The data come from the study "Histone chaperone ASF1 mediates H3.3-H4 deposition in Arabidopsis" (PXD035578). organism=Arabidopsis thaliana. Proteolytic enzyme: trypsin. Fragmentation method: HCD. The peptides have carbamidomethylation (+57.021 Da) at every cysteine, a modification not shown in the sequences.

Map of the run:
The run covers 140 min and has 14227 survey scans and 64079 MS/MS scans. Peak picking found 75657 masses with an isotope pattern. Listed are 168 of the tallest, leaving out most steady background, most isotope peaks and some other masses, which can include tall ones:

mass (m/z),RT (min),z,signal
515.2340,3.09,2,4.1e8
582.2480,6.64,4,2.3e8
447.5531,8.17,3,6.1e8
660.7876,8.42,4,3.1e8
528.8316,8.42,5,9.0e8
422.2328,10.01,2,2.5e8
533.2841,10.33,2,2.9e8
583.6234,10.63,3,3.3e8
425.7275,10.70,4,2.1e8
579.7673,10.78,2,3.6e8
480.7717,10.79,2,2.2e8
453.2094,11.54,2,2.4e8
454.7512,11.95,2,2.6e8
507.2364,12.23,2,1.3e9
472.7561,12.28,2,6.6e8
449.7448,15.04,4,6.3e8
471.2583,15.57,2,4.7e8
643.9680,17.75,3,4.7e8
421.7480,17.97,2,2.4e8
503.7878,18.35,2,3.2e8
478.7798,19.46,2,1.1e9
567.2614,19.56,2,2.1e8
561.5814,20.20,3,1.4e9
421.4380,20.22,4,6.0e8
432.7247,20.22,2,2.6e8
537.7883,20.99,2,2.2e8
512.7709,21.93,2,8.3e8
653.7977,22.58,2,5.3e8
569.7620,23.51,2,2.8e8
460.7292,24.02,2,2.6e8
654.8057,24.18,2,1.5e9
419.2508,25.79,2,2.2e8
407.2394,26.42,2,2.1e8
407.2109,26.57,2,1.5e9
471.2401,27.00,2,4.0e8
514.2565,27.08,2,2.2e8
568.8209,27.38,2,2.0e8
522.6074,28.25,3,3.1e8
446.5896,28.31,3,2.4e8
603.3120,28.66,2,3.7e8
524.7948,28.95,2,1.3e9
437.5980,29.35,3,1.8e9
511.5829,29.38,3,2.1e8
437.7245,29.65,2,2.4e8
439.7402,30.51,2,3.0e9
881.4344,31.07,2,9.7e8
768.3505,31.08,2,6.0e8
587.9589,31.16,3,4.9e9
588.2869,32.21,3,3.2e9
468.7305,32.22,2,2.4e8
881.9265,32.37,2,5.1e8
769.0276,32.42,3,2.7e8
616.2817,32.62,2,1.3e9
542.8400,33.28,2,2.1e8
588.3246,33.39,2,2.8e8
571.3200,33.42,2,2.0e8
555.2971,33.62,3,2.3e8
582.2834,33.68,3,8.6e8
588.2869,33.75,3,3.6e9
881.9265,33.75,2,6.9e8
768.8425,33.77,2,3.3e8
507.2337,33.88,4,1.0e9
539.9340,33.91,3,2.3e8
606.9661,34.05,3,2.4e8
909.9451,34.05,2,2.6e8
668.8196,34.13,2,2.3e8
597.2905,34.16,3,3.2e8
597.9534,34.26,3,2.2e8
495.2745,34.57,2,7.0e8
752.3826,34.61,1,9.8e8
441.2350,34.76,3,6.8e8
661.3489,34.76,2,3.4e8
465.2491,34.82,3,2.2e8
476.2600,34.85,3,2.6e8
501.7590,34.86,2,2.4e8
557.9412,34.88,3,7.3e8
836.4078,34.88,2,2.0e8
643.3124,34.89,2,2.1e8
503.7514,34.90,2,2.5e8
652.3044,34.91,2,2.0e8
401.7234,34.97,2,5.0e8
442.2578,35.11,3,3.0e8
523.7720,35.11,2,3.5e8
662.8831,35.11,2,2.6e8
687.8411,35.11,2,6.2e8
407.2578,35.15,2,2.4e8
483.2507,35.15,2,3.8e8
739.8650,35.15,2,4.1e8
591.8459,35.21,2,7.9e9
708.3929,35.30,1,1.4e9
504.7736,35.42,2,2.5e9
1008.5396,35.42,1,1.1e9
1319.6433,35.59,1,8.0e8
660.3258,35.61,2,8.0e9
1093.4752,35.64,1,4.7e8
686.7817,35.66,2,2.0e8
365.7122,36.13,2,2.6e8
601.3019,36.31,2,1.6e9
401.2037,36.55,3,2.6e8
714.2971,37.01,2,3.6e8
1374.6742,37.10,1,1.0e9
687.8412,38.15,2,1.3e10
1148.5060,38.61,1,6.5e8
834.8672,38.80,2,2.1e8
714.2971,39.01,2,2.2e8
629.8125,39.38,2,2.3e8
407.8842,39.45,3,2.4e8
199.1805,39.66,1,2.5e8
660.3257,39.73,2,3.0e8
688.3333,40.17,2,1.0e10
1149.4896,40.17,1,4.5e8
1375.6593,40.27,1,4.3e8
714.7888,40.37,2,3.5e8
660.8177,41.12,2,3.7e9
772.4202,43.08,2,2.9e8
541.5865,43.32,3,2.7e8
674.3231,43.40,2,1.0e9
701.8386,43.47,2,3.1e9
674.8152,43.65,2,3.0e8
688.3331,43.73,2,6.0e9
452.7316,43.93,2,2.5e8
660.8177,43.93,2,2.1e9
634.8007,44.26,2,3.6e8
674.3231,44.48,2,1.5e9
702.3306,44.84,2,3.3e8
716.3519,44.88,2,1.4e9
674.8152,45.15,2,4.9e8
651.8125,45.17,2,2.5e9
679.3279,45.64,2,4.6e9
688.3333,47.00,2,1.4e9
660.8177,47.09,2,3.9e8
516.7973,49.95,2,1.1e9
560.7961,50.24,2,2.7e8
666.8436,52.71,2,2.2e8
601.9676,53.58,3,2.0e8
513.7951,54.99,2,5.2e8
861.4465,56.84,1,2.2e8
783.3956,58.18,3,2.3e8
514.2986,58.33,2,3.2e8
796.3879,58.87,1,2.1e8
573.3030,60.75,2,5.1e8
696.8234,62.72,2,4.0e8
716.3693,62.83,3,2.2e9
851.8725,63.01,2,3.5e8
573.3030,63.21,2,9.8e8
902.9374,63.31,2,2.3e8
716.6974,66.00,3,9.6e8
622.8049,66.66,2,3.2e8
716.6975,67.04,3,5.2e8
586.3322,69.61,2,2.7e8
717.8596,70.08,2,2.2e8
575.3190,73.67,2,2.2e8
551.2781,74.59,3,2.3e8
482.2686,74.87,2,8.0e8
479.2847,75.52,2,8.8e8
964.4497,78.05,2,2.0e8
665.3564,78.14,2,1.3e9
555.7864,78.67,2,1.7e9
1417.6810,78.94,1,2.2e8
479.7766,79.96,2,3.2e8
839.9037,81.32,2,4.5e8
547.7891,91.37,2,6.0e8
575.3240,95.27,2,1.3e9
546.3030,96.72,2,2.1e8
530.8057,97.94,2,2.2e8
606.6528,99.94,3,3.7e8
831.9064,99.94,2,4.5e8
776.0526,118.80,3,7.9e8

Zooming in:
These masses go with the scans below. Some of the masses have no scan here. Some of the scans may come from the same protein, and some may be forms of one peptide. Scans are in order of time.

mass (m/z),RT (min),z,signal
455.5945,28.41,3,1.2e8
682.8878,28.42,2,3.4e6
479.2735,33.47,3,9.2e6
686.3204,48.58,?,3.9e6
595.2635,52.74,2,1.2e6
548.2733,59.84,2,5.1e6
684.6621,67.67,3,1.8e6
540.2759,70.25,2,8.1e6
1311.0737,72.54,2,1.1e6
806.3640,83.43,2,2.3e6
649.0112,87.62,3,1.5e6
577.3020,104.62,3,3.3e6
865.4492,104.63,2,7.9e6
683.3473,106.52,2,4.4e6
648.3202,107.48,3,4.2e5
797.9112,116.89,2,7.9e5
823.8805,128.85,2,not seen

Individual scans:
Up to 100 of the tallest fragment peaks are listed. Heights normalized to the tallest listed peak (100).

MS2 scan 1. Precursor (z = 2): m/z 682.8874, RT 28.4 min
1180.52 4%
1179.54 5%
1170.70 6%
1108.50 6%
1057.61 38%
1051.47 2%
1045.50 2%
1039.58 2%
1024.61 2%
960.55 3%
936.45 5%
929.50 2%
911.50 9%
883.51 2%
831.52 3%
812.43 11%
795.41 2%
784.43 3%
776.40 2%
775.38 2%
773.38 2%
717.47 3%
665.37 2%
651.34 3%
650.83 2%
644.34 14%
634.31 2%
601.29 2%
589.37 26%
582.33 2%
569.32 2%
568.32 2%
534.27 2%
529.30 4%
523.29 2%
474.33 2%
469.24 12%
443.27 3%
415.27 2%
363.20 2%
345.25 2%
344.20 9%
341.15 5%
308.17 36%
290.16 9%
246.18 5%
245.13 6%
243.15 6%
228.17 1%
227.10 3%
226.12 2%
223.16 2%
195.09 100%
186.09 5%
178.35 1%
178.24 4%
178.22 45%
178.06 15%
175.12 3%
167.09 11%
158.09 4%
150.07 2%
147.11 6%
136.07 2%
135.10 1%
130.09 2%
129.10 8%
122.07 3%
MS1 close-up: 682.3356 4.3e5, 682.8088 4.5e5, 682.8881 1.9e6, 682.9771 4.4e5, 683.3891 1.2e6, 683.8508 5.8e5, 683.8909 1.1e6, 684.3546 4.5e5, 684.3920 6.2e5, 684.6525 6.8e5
Interpreted peaks: 129.10 = y1-H2O | 130.09 = y1-NH3 | 147.11 = y1 | 167.09 = a2 | 195.09 = b2 | 227.10 = internal-PE | 228.17 = y2-H2O | 243.15 = internal-NK | 245.13 = internal-PF | 246.18 = y2 | 290.16 = b3-H2O | 308.17 = b3 | 341.15 = internal-PEN | 344.20 = internal-PFV | 345.25 = y3 | 443.27 = internal-PFVV | 469.24 = internal-PENK | 529.30 = y9++ | 534.27 = b5 | 589.37 = y5 | 717.47 = y6 | 776.40 = b7 | 831.52 = y7 | 960.55 = y8 | 1039.58 = y9-H2O | 1057.61 = y9 | 1170.70 = y10
Interpretation: GHLPENKPFVVK 0.99
Protein: Large ribosomal subunit protein uL15y (RPL27AB, Q9LR33) (or a close relative)

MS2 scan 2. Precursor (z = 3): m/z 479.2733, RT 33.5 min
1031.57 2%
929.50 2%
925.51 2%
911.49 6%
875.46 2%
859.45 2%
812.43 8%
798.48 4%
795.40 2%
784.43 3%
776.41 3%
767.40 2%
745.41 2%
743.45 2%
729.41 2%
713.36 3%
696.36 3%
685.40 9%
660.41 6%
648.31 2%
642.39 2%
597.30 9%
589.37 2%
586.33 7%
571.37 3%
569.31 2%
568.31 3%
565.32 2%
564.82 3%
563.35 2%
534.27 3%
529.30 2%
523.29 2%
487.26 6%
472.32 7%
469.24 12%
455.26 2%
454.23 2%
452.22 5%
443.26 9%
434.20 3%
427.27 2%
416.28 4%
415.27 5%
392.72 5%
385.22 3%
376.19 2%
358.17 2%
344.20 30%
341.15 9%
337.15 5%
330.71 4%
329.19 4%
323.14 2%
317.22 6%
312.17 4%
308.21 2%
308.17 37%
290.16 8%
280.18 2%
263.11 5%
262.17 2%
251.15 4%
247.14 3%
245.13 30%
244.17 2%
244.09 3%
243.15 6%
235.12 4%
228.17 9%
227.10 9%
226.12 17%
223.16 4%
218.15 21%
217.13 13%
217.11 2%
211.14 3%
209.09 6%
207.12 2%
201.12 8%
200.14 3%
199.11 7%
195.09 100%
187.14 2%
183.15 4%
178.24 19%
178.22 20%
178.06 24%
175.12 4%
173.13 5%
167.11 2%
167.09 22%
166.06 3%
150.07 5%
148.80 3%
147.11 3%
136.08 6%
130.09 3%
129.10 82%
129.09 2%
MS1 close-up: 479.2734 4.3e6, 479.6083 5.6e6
Compared with scan 1, this peptide measures about 71.04 Da heavier. The peaks in common include that scan's b2, b3, b5 and b7. Shifted by that mass: scan 1's y1 to 218.15 (y2 here), y2 to 317.22 (y3 here), y3 to 416.28 (y4 here), y5 to 660.41 (y6 here), y8 to 1031.57 (y9 here).
Interpreted peaks: 167.09 = a2 | 195.09 = b2 | 200.14 = y2-H2O | 201.12 = y2-NH3 | 218.15 = y2 | 280.18 = a3 | 290.16 = b3-H2O | 308.17 = b3 | 317.22 = y3 | 323.14 = internal-PEN-H2O | 330.71 = y6++ | 341.15 = internal-PEN | 344.20 = internal-PFV | 416.28 = y4 | 443.26 = y8-NH3++ | 454.23 = internal-LPEN | 469.24 = internal-PENK | 487.26 = internal-NKPF | 534.27 = b5 | 563.35 = y5 | 564.82 = y10++ | 648.31 = b6 | 660.41 = y6 | 713.36 = internal-PENKPF | 776.41 = b7 | 1031.57 = y9
Interpretation: GHLPENKPFVVKA 0.99
Protein: Large ribosomal subunit protein uL15y (RPL27AB, Q9LR33) (or a close relative)

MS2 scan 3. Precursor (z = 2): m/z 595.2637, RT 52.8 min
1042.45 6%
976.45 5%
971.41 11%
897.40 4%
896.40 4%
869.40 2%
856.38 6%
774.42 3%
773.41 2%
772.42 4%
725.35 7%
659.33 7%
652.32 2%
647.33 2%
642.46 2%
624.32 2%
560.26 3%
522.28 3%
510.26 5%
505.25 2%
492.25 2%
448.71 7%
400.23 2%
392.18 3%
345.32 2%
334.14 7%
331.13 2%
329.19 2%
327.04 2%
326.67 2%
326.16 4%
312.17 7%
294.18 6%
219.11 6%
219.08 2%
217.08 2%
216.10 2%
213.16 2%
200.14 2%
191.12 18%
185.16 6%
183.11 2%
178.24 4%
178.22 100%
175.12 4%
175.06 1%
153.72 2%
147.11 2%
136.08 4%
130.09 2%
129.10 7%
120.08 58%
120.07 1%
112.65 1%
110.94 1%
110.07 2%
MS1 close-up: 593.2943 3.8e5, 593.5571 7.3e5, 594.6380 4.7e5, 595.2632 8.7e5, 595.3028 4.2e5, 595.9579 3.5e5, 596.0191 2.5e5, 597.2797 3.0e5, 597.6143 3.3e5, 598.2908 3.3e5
Interpreted peaks: 120.08 = Imm-F | 129.10 = y1-H2O | 130.09 = y1-NH3 | 147.11 = y1 | 191.12 = a2 | 219.11 = b2 | 294.18 = y2 | 331.13 = internal-NSE | 334.14 = b3 | 510.26 = y4 | 725.35 = y6 | 856.38 = y7 | 971.41 = y8 | 1042.45 = y9
Interpretation: FADMTNSEFK 0.99
Protein: Uncharacterized protein (At1g06260, A0A654E8A8)
Probably mixed in: ERVHEMNILVCAPGR/3 at m/z 594.30, with 175.12 = y1 | 329.19 = y3 | 400.23 = y4 | 522.28 = b4 | 560.26 = y5 | 659.33 = y6 | 772.42 = y7 | 896.40 = b7

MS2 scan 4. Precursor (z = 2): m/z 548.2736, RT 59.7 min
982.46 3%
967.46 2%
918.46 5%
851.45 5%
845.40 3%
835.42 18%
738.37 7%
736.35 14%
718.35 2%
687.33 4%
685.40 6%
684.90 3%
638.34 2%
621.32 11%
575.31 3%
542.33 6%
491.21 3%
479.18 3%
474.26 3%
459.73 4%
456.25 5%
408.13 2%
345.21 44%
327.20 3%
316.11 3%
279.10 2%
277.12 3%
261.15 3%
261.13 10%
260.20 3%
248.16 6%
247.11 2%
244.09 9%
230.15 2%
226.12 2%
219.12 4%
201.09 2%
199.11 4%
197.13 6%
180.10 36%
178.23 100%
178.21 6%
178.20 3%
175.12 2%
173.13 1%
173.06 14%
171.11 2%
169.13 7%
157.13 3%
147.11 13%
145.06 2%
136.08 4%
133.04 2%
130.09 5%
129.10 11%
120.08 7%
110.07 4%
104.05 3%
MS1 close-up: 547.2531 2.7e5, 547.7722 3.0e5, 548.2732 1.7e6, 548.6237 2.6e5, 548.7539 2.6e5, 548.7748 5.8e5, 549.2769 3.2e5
Interpreted peaks: 104.05 = Imm-M | 120.08 = Imm-F | 129.10 = y1-H2O | 130.09 = y1-NH3 | 147.11 = y1 | 197.13 = b2-CH4SO | 230.15 = y2-H2O | 248.16 = y2 | 261.13 = b2 | 327.20 = y3-H2O | 345.21 = y3 | 456.25 = y4-H2O | 474.26 = y4 | 621.32 = y5 | 687.33 = b6-CH4SO | 718.35 = y6-H2O | 736.35 = y6 | 835.42 = y7 | 918.46 = y8-CH4SO | 982.46 = y8
Interpretation: LM(ox)VDFEPTK 0.99
Protein: Nucleolar protein (At1g63810, Q0WVM5)

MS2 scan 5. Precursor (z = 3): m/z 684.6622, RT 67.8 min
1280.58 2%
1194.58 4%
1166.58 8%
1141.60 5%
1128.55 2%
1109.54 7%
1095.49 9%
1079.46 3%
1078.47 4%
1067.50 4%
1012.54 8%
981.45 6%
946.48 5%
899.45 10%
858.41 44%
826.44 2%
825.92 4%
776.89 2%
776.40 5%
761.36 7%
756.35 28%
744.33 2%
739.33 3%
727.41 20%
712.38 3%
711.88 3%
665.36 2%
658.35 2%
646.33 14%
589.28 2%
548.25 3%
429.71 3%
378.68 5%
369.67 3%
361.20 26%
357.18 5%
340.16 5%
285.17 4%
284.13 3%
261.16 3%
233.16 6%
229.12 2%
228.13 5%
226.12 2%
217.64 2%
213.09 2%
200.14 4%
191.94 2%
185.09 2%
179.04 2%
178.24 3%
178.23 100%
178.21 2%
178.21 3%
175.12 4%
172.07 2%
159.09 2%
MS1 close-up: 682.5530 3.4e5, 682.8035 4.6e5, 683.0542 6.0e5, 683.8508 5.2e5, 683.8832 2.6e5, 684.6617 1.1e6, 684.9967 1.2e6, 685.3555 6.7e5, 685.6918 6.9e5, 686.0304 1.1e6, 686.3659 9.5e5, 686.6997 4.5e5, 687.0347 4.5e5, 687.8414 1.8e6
Interpreted peaks: 159.09 = Imm-W | 172.07 = internal-GN | 175.12 = y1 | 185.09 = internal-DP-CO | 213.09 = internal-DP | 226.12 = internal-PAG | 284.13 = internal-DPA | 285.17 = b2 | 340.16 = internal-PAGN | 361.20 = y2 | 369.67 = b6-H2O++ | 378.68 = b6++ | 429.71 = y7++ | 548.25 = b10++ | 589.28 = b11-NH3++ | 646.33 = y5 | 739.33 = b6-NH3 | 744.33 = y6-NH3 | 756.35 = b6 | 761.36 = y6 | 858.41 = y7 | 981.45 = b9 | 1067.50 = a10 | 1078.47 = b10-NH3 | 1095.49 = b10 | 1128.55 = y10 | 1166.58 = a11 | 1194.58 = b11
Interpretation: QRPVCDPAGNVPDAVDWR 0.99
Protein: Uncharacterized protein (At1g06260, A0A654E8A8)

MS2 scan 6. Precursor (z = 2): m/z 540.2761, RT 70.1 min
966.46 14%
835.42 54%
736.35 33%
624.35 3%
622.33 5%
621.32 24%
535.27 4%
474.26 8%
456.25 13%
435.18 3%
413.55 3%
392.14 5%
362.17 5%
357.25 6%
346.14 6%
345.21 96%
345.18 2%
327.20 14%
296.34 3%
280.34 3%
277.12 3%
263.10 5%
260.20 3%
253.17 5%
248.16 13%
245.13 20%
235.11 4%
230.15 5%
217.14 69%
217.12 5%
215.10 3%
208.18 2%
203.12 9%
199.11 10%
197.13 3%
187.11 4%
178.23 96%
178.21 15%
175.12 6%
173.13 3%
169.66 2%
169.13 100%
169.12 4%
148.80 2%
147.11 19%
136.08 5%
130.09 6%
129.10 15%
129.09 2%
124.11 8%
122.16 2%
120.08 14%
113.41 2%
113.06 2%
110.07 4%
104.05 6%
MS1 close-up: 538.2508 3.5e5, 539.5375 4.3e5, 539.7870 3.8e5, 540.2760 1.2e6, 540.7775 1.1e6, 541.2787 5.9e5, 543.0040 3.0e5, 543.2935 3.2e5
Relative to scan 4, the neutral mass is about 15.99 Da lighter. The peaks in common include scan 4's y1, y2, y3, y4, y5, y6 and y7. Moved by the same mass: that scan's b2 to 245.13, y8 to 966.46.
Interpreted peaks: 104.05 = Imm-M | 120.08 = Imm-F | 129.10 = y1-H2O | 130.09 = y1-NH3 | 147.11 = y1 | 187.11 = internal-VD-CO | 199.11 = internal-PT | 215.10 = internal-VD | 217.14 = a2 | 230.15 = y2-H2O | 235.11 = internal-DF-CO | 245.13 = b2 | 248.16 = y2 | 263.10 = internal-DF | 277.12 = internal-FE | 327.20 = y3-H2O | 345.21 = y3 | 346.14 = internal-MVD | 362.17 = internal-VDF | 392.14 = internal-DFE | 456.25 = y4-H2O | 474.26 = y4 | 621.32 = y5 | 736.35 = y6 | 835.42 = y7 | 966.46 = y8
Interpretation: LMVDFEPTK 0.99
Protein: Nucleolar protein (At1g63810, Q0WVM5)

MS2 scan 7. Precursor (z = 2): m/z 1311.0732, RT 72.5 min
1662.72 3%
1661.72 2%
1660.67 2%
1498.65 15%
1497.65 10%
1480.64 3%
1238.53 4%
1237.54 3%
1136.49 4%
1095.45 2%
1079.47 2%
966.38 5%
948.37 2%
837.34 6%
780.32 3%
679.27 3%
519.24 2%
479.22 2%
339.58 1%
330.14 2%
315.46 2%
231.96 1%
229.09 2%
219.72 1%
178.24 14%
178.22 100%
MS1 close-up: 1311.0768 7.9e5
Interpreted peaks: 229.09 = internal-NGG | 330.14 = b4 | 519.24 = y4 | 679.27 = y5 | 780.32 = y6 | 837.34 = y7 | 948.37 = y8-H2O | 966.38 = y8 | 1079.47 = y9 | 1136.49 = y10 | 1237.54 = y11 | 1238.53 = y11 isotope | 1480.64 = y13-NH3 | 1497.65 = y13 | 1498.65 = y13 isotope
Interpretation: TNGGLATETDYPYTGIEGTCDQEK isolated at M+1 0.90
Protein: Uncharacterized protein (At1g06260, A0A654E8A8)

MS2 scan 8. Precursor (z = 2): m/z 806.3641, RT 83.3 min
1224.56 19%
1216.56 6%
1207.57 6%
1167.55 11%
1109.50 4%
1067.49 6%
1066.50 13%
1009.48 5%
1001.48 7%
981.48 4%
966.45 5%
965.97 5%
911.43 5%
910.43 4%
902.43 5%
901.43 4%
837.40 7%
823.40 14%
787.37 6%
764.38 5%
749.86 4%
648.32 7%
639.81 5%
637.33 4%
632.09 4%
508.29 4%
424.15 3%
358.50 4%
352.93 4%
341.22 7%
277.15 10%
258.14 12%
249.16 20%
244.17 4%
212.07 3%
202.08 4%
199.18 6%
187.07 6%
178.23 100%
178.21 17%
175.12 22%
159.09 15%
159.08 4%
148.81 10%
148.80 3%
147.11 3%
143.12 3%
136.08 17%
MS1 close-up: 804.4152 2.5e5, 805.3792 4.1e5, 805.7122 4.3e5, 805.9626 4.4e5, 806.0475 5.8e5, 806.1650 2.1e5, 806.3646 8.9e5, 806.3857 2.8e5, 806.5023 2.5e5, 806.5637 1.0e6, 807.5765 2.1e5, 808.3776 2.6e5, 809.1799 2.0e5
Interpreted peaks: 136.08 = Imm-Y | 159.09 = Imm-W | 175.12 = y1 | 202.08 = b2 | 508.29 = y4 | 637.33 = y5 | 823.40 = y7 | 1009.48 = y8 | 1066.50 = y9 | 1167.55 = y10 | 1224.56 = y11
Interpretation: NSWGTGWGEEGYIR 0.99
Protein: Uncharacterized protein (At1g06260, A0A654E8A8)

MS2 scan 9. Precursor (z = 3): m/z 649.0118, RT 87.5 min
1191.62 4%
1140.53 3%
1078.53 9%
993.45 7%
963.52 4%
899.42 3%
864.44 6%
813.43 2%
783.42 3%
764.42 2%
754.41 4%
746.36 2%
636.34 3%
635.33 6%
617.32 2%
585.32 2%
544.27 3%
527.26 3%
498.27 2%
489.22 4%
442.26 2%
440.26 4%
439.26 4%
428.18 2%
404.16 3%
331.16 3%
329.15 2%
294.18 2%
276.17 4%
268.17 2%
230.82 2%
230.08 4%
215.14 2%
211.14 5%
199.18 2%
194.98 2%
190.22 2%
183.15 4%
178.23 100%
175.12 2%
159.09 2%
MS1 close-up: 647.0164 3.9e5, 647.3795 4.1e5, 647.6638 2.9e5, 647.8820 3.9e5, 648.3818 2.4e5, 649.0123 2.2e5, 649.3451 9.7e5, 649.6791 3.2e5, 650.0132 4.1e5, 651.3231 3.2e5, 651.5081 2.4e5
Interpreted peaks: 276.17 = y2-H2O | 294.18 = y2 | 329.15 = internal-DNV | 331.16 = b3 | 428.18 = b4-NH3 | 439.26 = internal-PLID | 489.22 = internal-HGFF | 498.27 = y4 | 544.27 = b5 | 635.33 = y5 | 746.36 = y6-NH3 | 754.41 = b7 | 864.44 = y7 | 1078.53 = y9 | 1191.62 = y10
Interpretation: SKDNVPLIDVTQHGFFK 0.99
Protein: Large ribosomal subunit protein uL15y (RPL27AB, Q9LR33)

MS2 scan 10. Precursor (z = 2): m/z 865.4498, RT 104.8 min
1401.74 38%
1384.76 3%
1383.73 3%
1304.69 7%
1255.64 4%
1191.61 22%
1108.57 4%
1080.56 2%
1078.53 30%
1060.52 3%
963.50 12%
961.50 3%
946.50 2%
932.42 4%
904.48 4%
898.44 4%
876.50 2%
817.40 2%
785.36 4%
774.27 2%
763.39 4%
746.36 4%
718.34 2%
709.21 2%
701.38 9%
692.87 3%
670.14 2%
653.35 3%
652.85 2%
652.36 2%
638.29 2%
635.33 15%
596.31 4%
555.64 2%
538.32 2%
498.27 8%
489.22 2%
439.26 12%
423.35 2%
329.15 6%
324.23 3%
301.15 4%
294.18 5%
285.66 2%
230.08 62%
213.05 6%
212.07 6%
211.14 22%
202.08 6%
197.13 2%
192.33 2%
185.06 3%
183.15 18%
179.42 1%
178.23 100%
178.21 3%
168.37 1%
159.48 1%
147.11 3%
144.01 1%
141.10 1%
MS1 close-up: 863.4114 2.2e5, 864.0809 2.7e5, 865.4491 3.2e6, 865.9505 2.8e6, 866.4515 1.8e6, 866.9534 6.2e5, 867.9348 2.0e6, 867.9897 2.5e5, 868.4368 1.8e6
Compared with scan 9, the neutral mass is about 215.13 Da lighter. Shared peaks include scan 9's y2, y4, y5, y9 and y10. Shifted by that mass: that scan's b5 to 329.15 (b3 here).
Interpreted peaks: 147.11 = y1 | 183.15 = internal-PL-CO | 197.13 = internal-VP | 202.08 = a2 | 211.14 = internal-PL | 212.07 = b2-H2O | 213.05 = b2-NH3 | 230.08 = b2 | 294.18 = y2 | 301.15 = a3 | 324.23 = internal-PLI | 329.15 = b3 | 439.26 = internal-PLID | 489.22 = internal-HGFF | 498.27 = y4 | 538.32 = internal-PLIDV | 596.31 = y10++ | 635.33 = y5 | 652.36 = b6 | 652.85 = y11++ | 692.87 = y12-NH3++ | 701.38 = y12++ | 746.36 = y6-NH3 | 763.39 = y6 | 963.50 = y8 | 1060.52 = y9-H2O | 1078.53 = y9 | 1191.61 = y10 | 1304.69 = y11 | 1383.73 = y12-H2O | 1401.74 = y12
Interpretation: DNVPLIDVTQHGFFK 0.99
Protein: Large ribosomal subunit protein uL15y (RPL27AB, Q9LR33) (or a close relative)

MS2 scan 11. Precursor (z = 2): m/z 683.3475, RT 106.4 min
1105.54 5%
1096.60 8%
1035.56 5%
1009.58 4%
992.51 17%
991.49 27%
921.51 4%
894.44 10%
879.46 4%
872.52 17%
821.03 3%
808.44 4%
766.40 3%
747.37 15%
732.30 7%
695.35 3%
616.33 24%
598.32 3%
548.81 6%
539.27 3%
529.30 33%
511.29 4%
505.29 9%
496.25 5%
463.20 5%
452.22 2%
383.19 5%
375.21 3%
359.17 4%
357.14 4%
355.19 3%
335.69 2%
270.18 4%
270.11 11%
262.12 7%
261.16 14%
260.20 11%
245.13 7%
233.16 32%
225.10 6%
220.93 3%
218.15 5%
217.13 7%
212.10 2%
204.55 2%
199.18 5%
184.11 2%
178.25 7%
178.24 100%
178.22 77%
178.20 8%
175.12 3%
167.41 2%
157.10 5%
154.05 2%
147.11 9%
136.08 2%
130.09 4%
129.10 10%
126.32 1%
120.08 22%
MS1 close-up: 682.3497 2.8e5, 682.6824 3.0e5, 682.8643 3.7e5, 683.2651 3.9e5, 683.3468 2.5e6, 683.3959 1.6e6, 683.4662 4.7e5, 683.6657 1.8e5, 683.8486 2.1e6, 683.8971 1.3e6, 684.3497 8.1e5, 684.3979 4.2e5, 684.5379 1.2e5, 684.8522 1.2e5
Interpreted peaks: 120.08 = Imm-F | 129.10 = y1-H2O | 130.09 = y1-NH3 | 147.11 = y1 | 233.16 = a2 | 260.20 = y2 | 261.16 = b2 | 270.11 = internal-PGD | 357.14 = internal-SPGD | 359.17 = internal-FNP | 383.19 = internal-PGDL | 463.20 = internal-PFMS | 496.25 = y9++ | 511.29 = y5-H2O | 529.30 = y5 | 598.32 = y6-H2O | 616.33 = y6 | 747.37 = y7 | 894.44 = y8 | 991.49 = y9 | 1105.54 = y10
Interpretation: LFNPFMSPGDLK 0.99
Protein: Nucleolar protein (At1g63810, Q0WVM5)

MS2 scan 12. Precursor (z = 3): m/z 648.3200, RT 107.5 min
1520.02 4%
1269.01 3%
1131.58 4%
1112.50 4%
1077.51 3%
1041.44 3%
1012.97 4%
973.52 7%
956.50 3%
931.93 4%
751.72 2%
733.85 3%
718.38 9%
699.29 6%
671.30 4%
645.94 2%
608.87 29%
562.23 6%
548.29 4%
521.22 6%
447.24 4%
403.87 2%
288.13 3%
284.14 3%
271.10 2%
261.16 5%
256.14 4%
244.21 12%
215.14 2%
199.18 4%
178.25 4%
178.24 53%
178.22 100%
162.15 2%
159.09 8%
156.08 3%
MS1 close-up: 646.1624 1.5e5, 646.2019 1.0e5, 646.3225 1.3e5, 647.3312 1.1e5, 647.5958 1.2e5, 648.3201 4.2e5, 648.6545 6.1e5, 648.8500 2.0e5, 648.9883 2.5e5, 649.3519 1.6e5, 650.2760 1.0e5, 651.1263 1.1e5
Interpreted peaks: 159.09 = Imm-W | 256.14 = a2 | 261.16 = y2 | 284.14 = b2 | 447.24 = y3 | 521.22 = b9++ | 548.29 = y4 | 562.23 = b4 | 699.29 = b5 | 718.38 = y6 | 1041.44 = b9 | 1112.50 = b10 | 1131.58 = y11
Interpretation: PWYDHIGGDAIGLTWNK 0.99
Protein: Nucleolar protein (At1g63810, Q0WVM5)

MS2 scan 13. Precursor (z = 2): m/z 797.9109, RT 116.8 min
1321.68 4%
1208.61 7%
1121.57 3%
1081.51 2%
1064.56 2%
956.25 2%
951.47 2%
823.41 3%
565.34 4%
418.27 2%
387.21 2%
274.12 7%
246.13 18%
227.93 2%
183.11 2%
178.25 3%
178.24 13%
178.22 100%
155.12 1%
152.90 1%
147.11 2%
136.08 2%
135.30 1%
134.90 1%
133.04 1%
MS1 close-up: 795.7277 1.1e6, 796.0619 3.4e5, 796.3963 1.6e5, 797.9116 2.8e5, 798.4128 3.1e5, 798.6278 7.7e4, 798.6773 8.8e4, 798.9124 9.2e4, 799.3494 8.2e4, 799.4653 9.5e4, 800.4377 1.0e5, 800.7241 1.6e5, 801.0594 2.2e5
Interpreted peaks: 133.04 = a1 | 147.11 = y1 | 246.13 = a2 | 274.12 = b2 | 387.21 = b3 | 418.27 = y4 | 565.34 = y5 | 823.41 = y7 | 951.47 = y8 | 1064.56 = y9 | 1121.57 = y10 | 1208.61 = y11 | 1321.68 = y12
Interpretation: CLLSGLQEEFGTLK 0.99
Protein: Nucleolar protein (At1g63810, Q0WVM5)

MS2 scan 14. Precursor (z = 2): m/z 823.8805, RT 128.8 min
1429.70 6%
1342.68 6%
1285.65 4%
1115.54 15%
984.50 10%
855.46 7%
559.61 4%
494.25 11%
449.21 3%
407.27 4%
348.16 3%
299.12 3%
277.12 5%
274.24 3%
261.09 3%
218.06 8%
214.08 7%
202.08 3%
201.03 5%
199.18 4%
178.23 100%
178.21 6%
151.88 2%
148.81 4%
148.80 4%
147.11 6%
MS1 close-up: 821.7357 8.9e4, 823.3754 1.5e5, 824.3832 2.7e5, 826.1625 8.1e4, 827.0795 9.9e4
Interpreted peaks: 147.11 = y1 | 202.08 = internal-SGG | 218.06 = b2 | 348.16 = internal-AFE | 407.27 = y3 | 449.21 = internal-ETAF | 855.46 = y7 | 984.50 = y8 | 1115.54 = y9 | 1285.65 = y11 | 1342.68 = y12 | 1429.70 = y13
Interpretation: GCSGGLMETAFEFIK 0.99
Protein: Uncharacterized protein (At1g06260, A0A654E8A8)

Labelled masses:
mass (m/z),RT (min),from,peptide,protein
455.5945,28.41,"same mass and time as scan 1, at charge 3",GHLPENKPFVVK,RPL27AB (or a close relative)
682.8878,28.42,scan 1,GHLPENKPFVVK,RPL27AB (or a close relative)
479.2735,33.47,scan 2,GHLPENKPFVVKA,RPL27AB (or a close relative)
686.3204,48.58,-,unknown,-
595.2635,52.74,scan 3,FADMTNSEFK,Uncharacterized protein (A0A654E8A8)
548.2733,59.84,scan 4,LM(ox)VDFEPTK,Nucleolar protein (Q0WVM5)
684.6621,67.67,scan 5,QRPVCDPAGNVPDAVDWR,Uncharacterized protein (A0A654E8A8)
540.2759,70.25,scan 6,LMVDFEPTK,Nucleolar protein (Q0WVM5)
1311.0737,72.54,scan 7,TNGGLATETDYPYTGIEGTCDQEK isolated at M+1,Uncharacterized protein (A0A654E8A8)
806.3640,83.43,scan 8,NSWGTGWGEEGYIR,Uncharacterized protein (A0A654E8A8)
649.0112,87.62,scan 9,SKDNVPLIDVTQHGFFK,RPL27AB
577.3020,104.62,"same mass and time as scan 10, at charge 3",DNVPLIDVTQHGFFK,RPL27AB (or a close relative)
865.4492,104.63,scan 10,DNVPLIDVTQHGFFK,RPL27AB (or a close relative)
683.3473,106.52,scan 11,LFNPFMSPGDLK,Nucleolar protein (Q0WVM5)
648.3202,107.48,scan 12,PWYDHIGGDAIGLTWNK,Nucleolar protein (Q0WVM5)
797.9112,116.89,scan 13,CLLSGLQEEFGTLK,Nucleolar protein (Q0WVM5)
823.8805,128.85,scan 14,GCSGGLMETAFEFIK,Uncharacterized protein (A0A654E8A8)

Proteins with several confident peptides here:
- Scans 1, 2, 9 and 10: 4 peptides of Large ribosomal subunit protein uL15y (RPL27AB, Q9LR33). These scans cover residues 91-107 and 112-124 of its 146 residues. 3 of the peptides could also come from a close relative.
- Scans 3, 5, 7, 8 and 14: 5 peptides of Uncharacterized protein (At1g06260, A0A654E8A8). These scans cover residues 91-100, 117-134, 190-228 and 307-320 of its 343 residues.
- Scans 4, 6, 11, 12 and 13: 4 peptides of Nucleolar protein (At1g63810, Q0WVM5). These scans cover residues 946-957 and 967-1006 of its 1053 residues.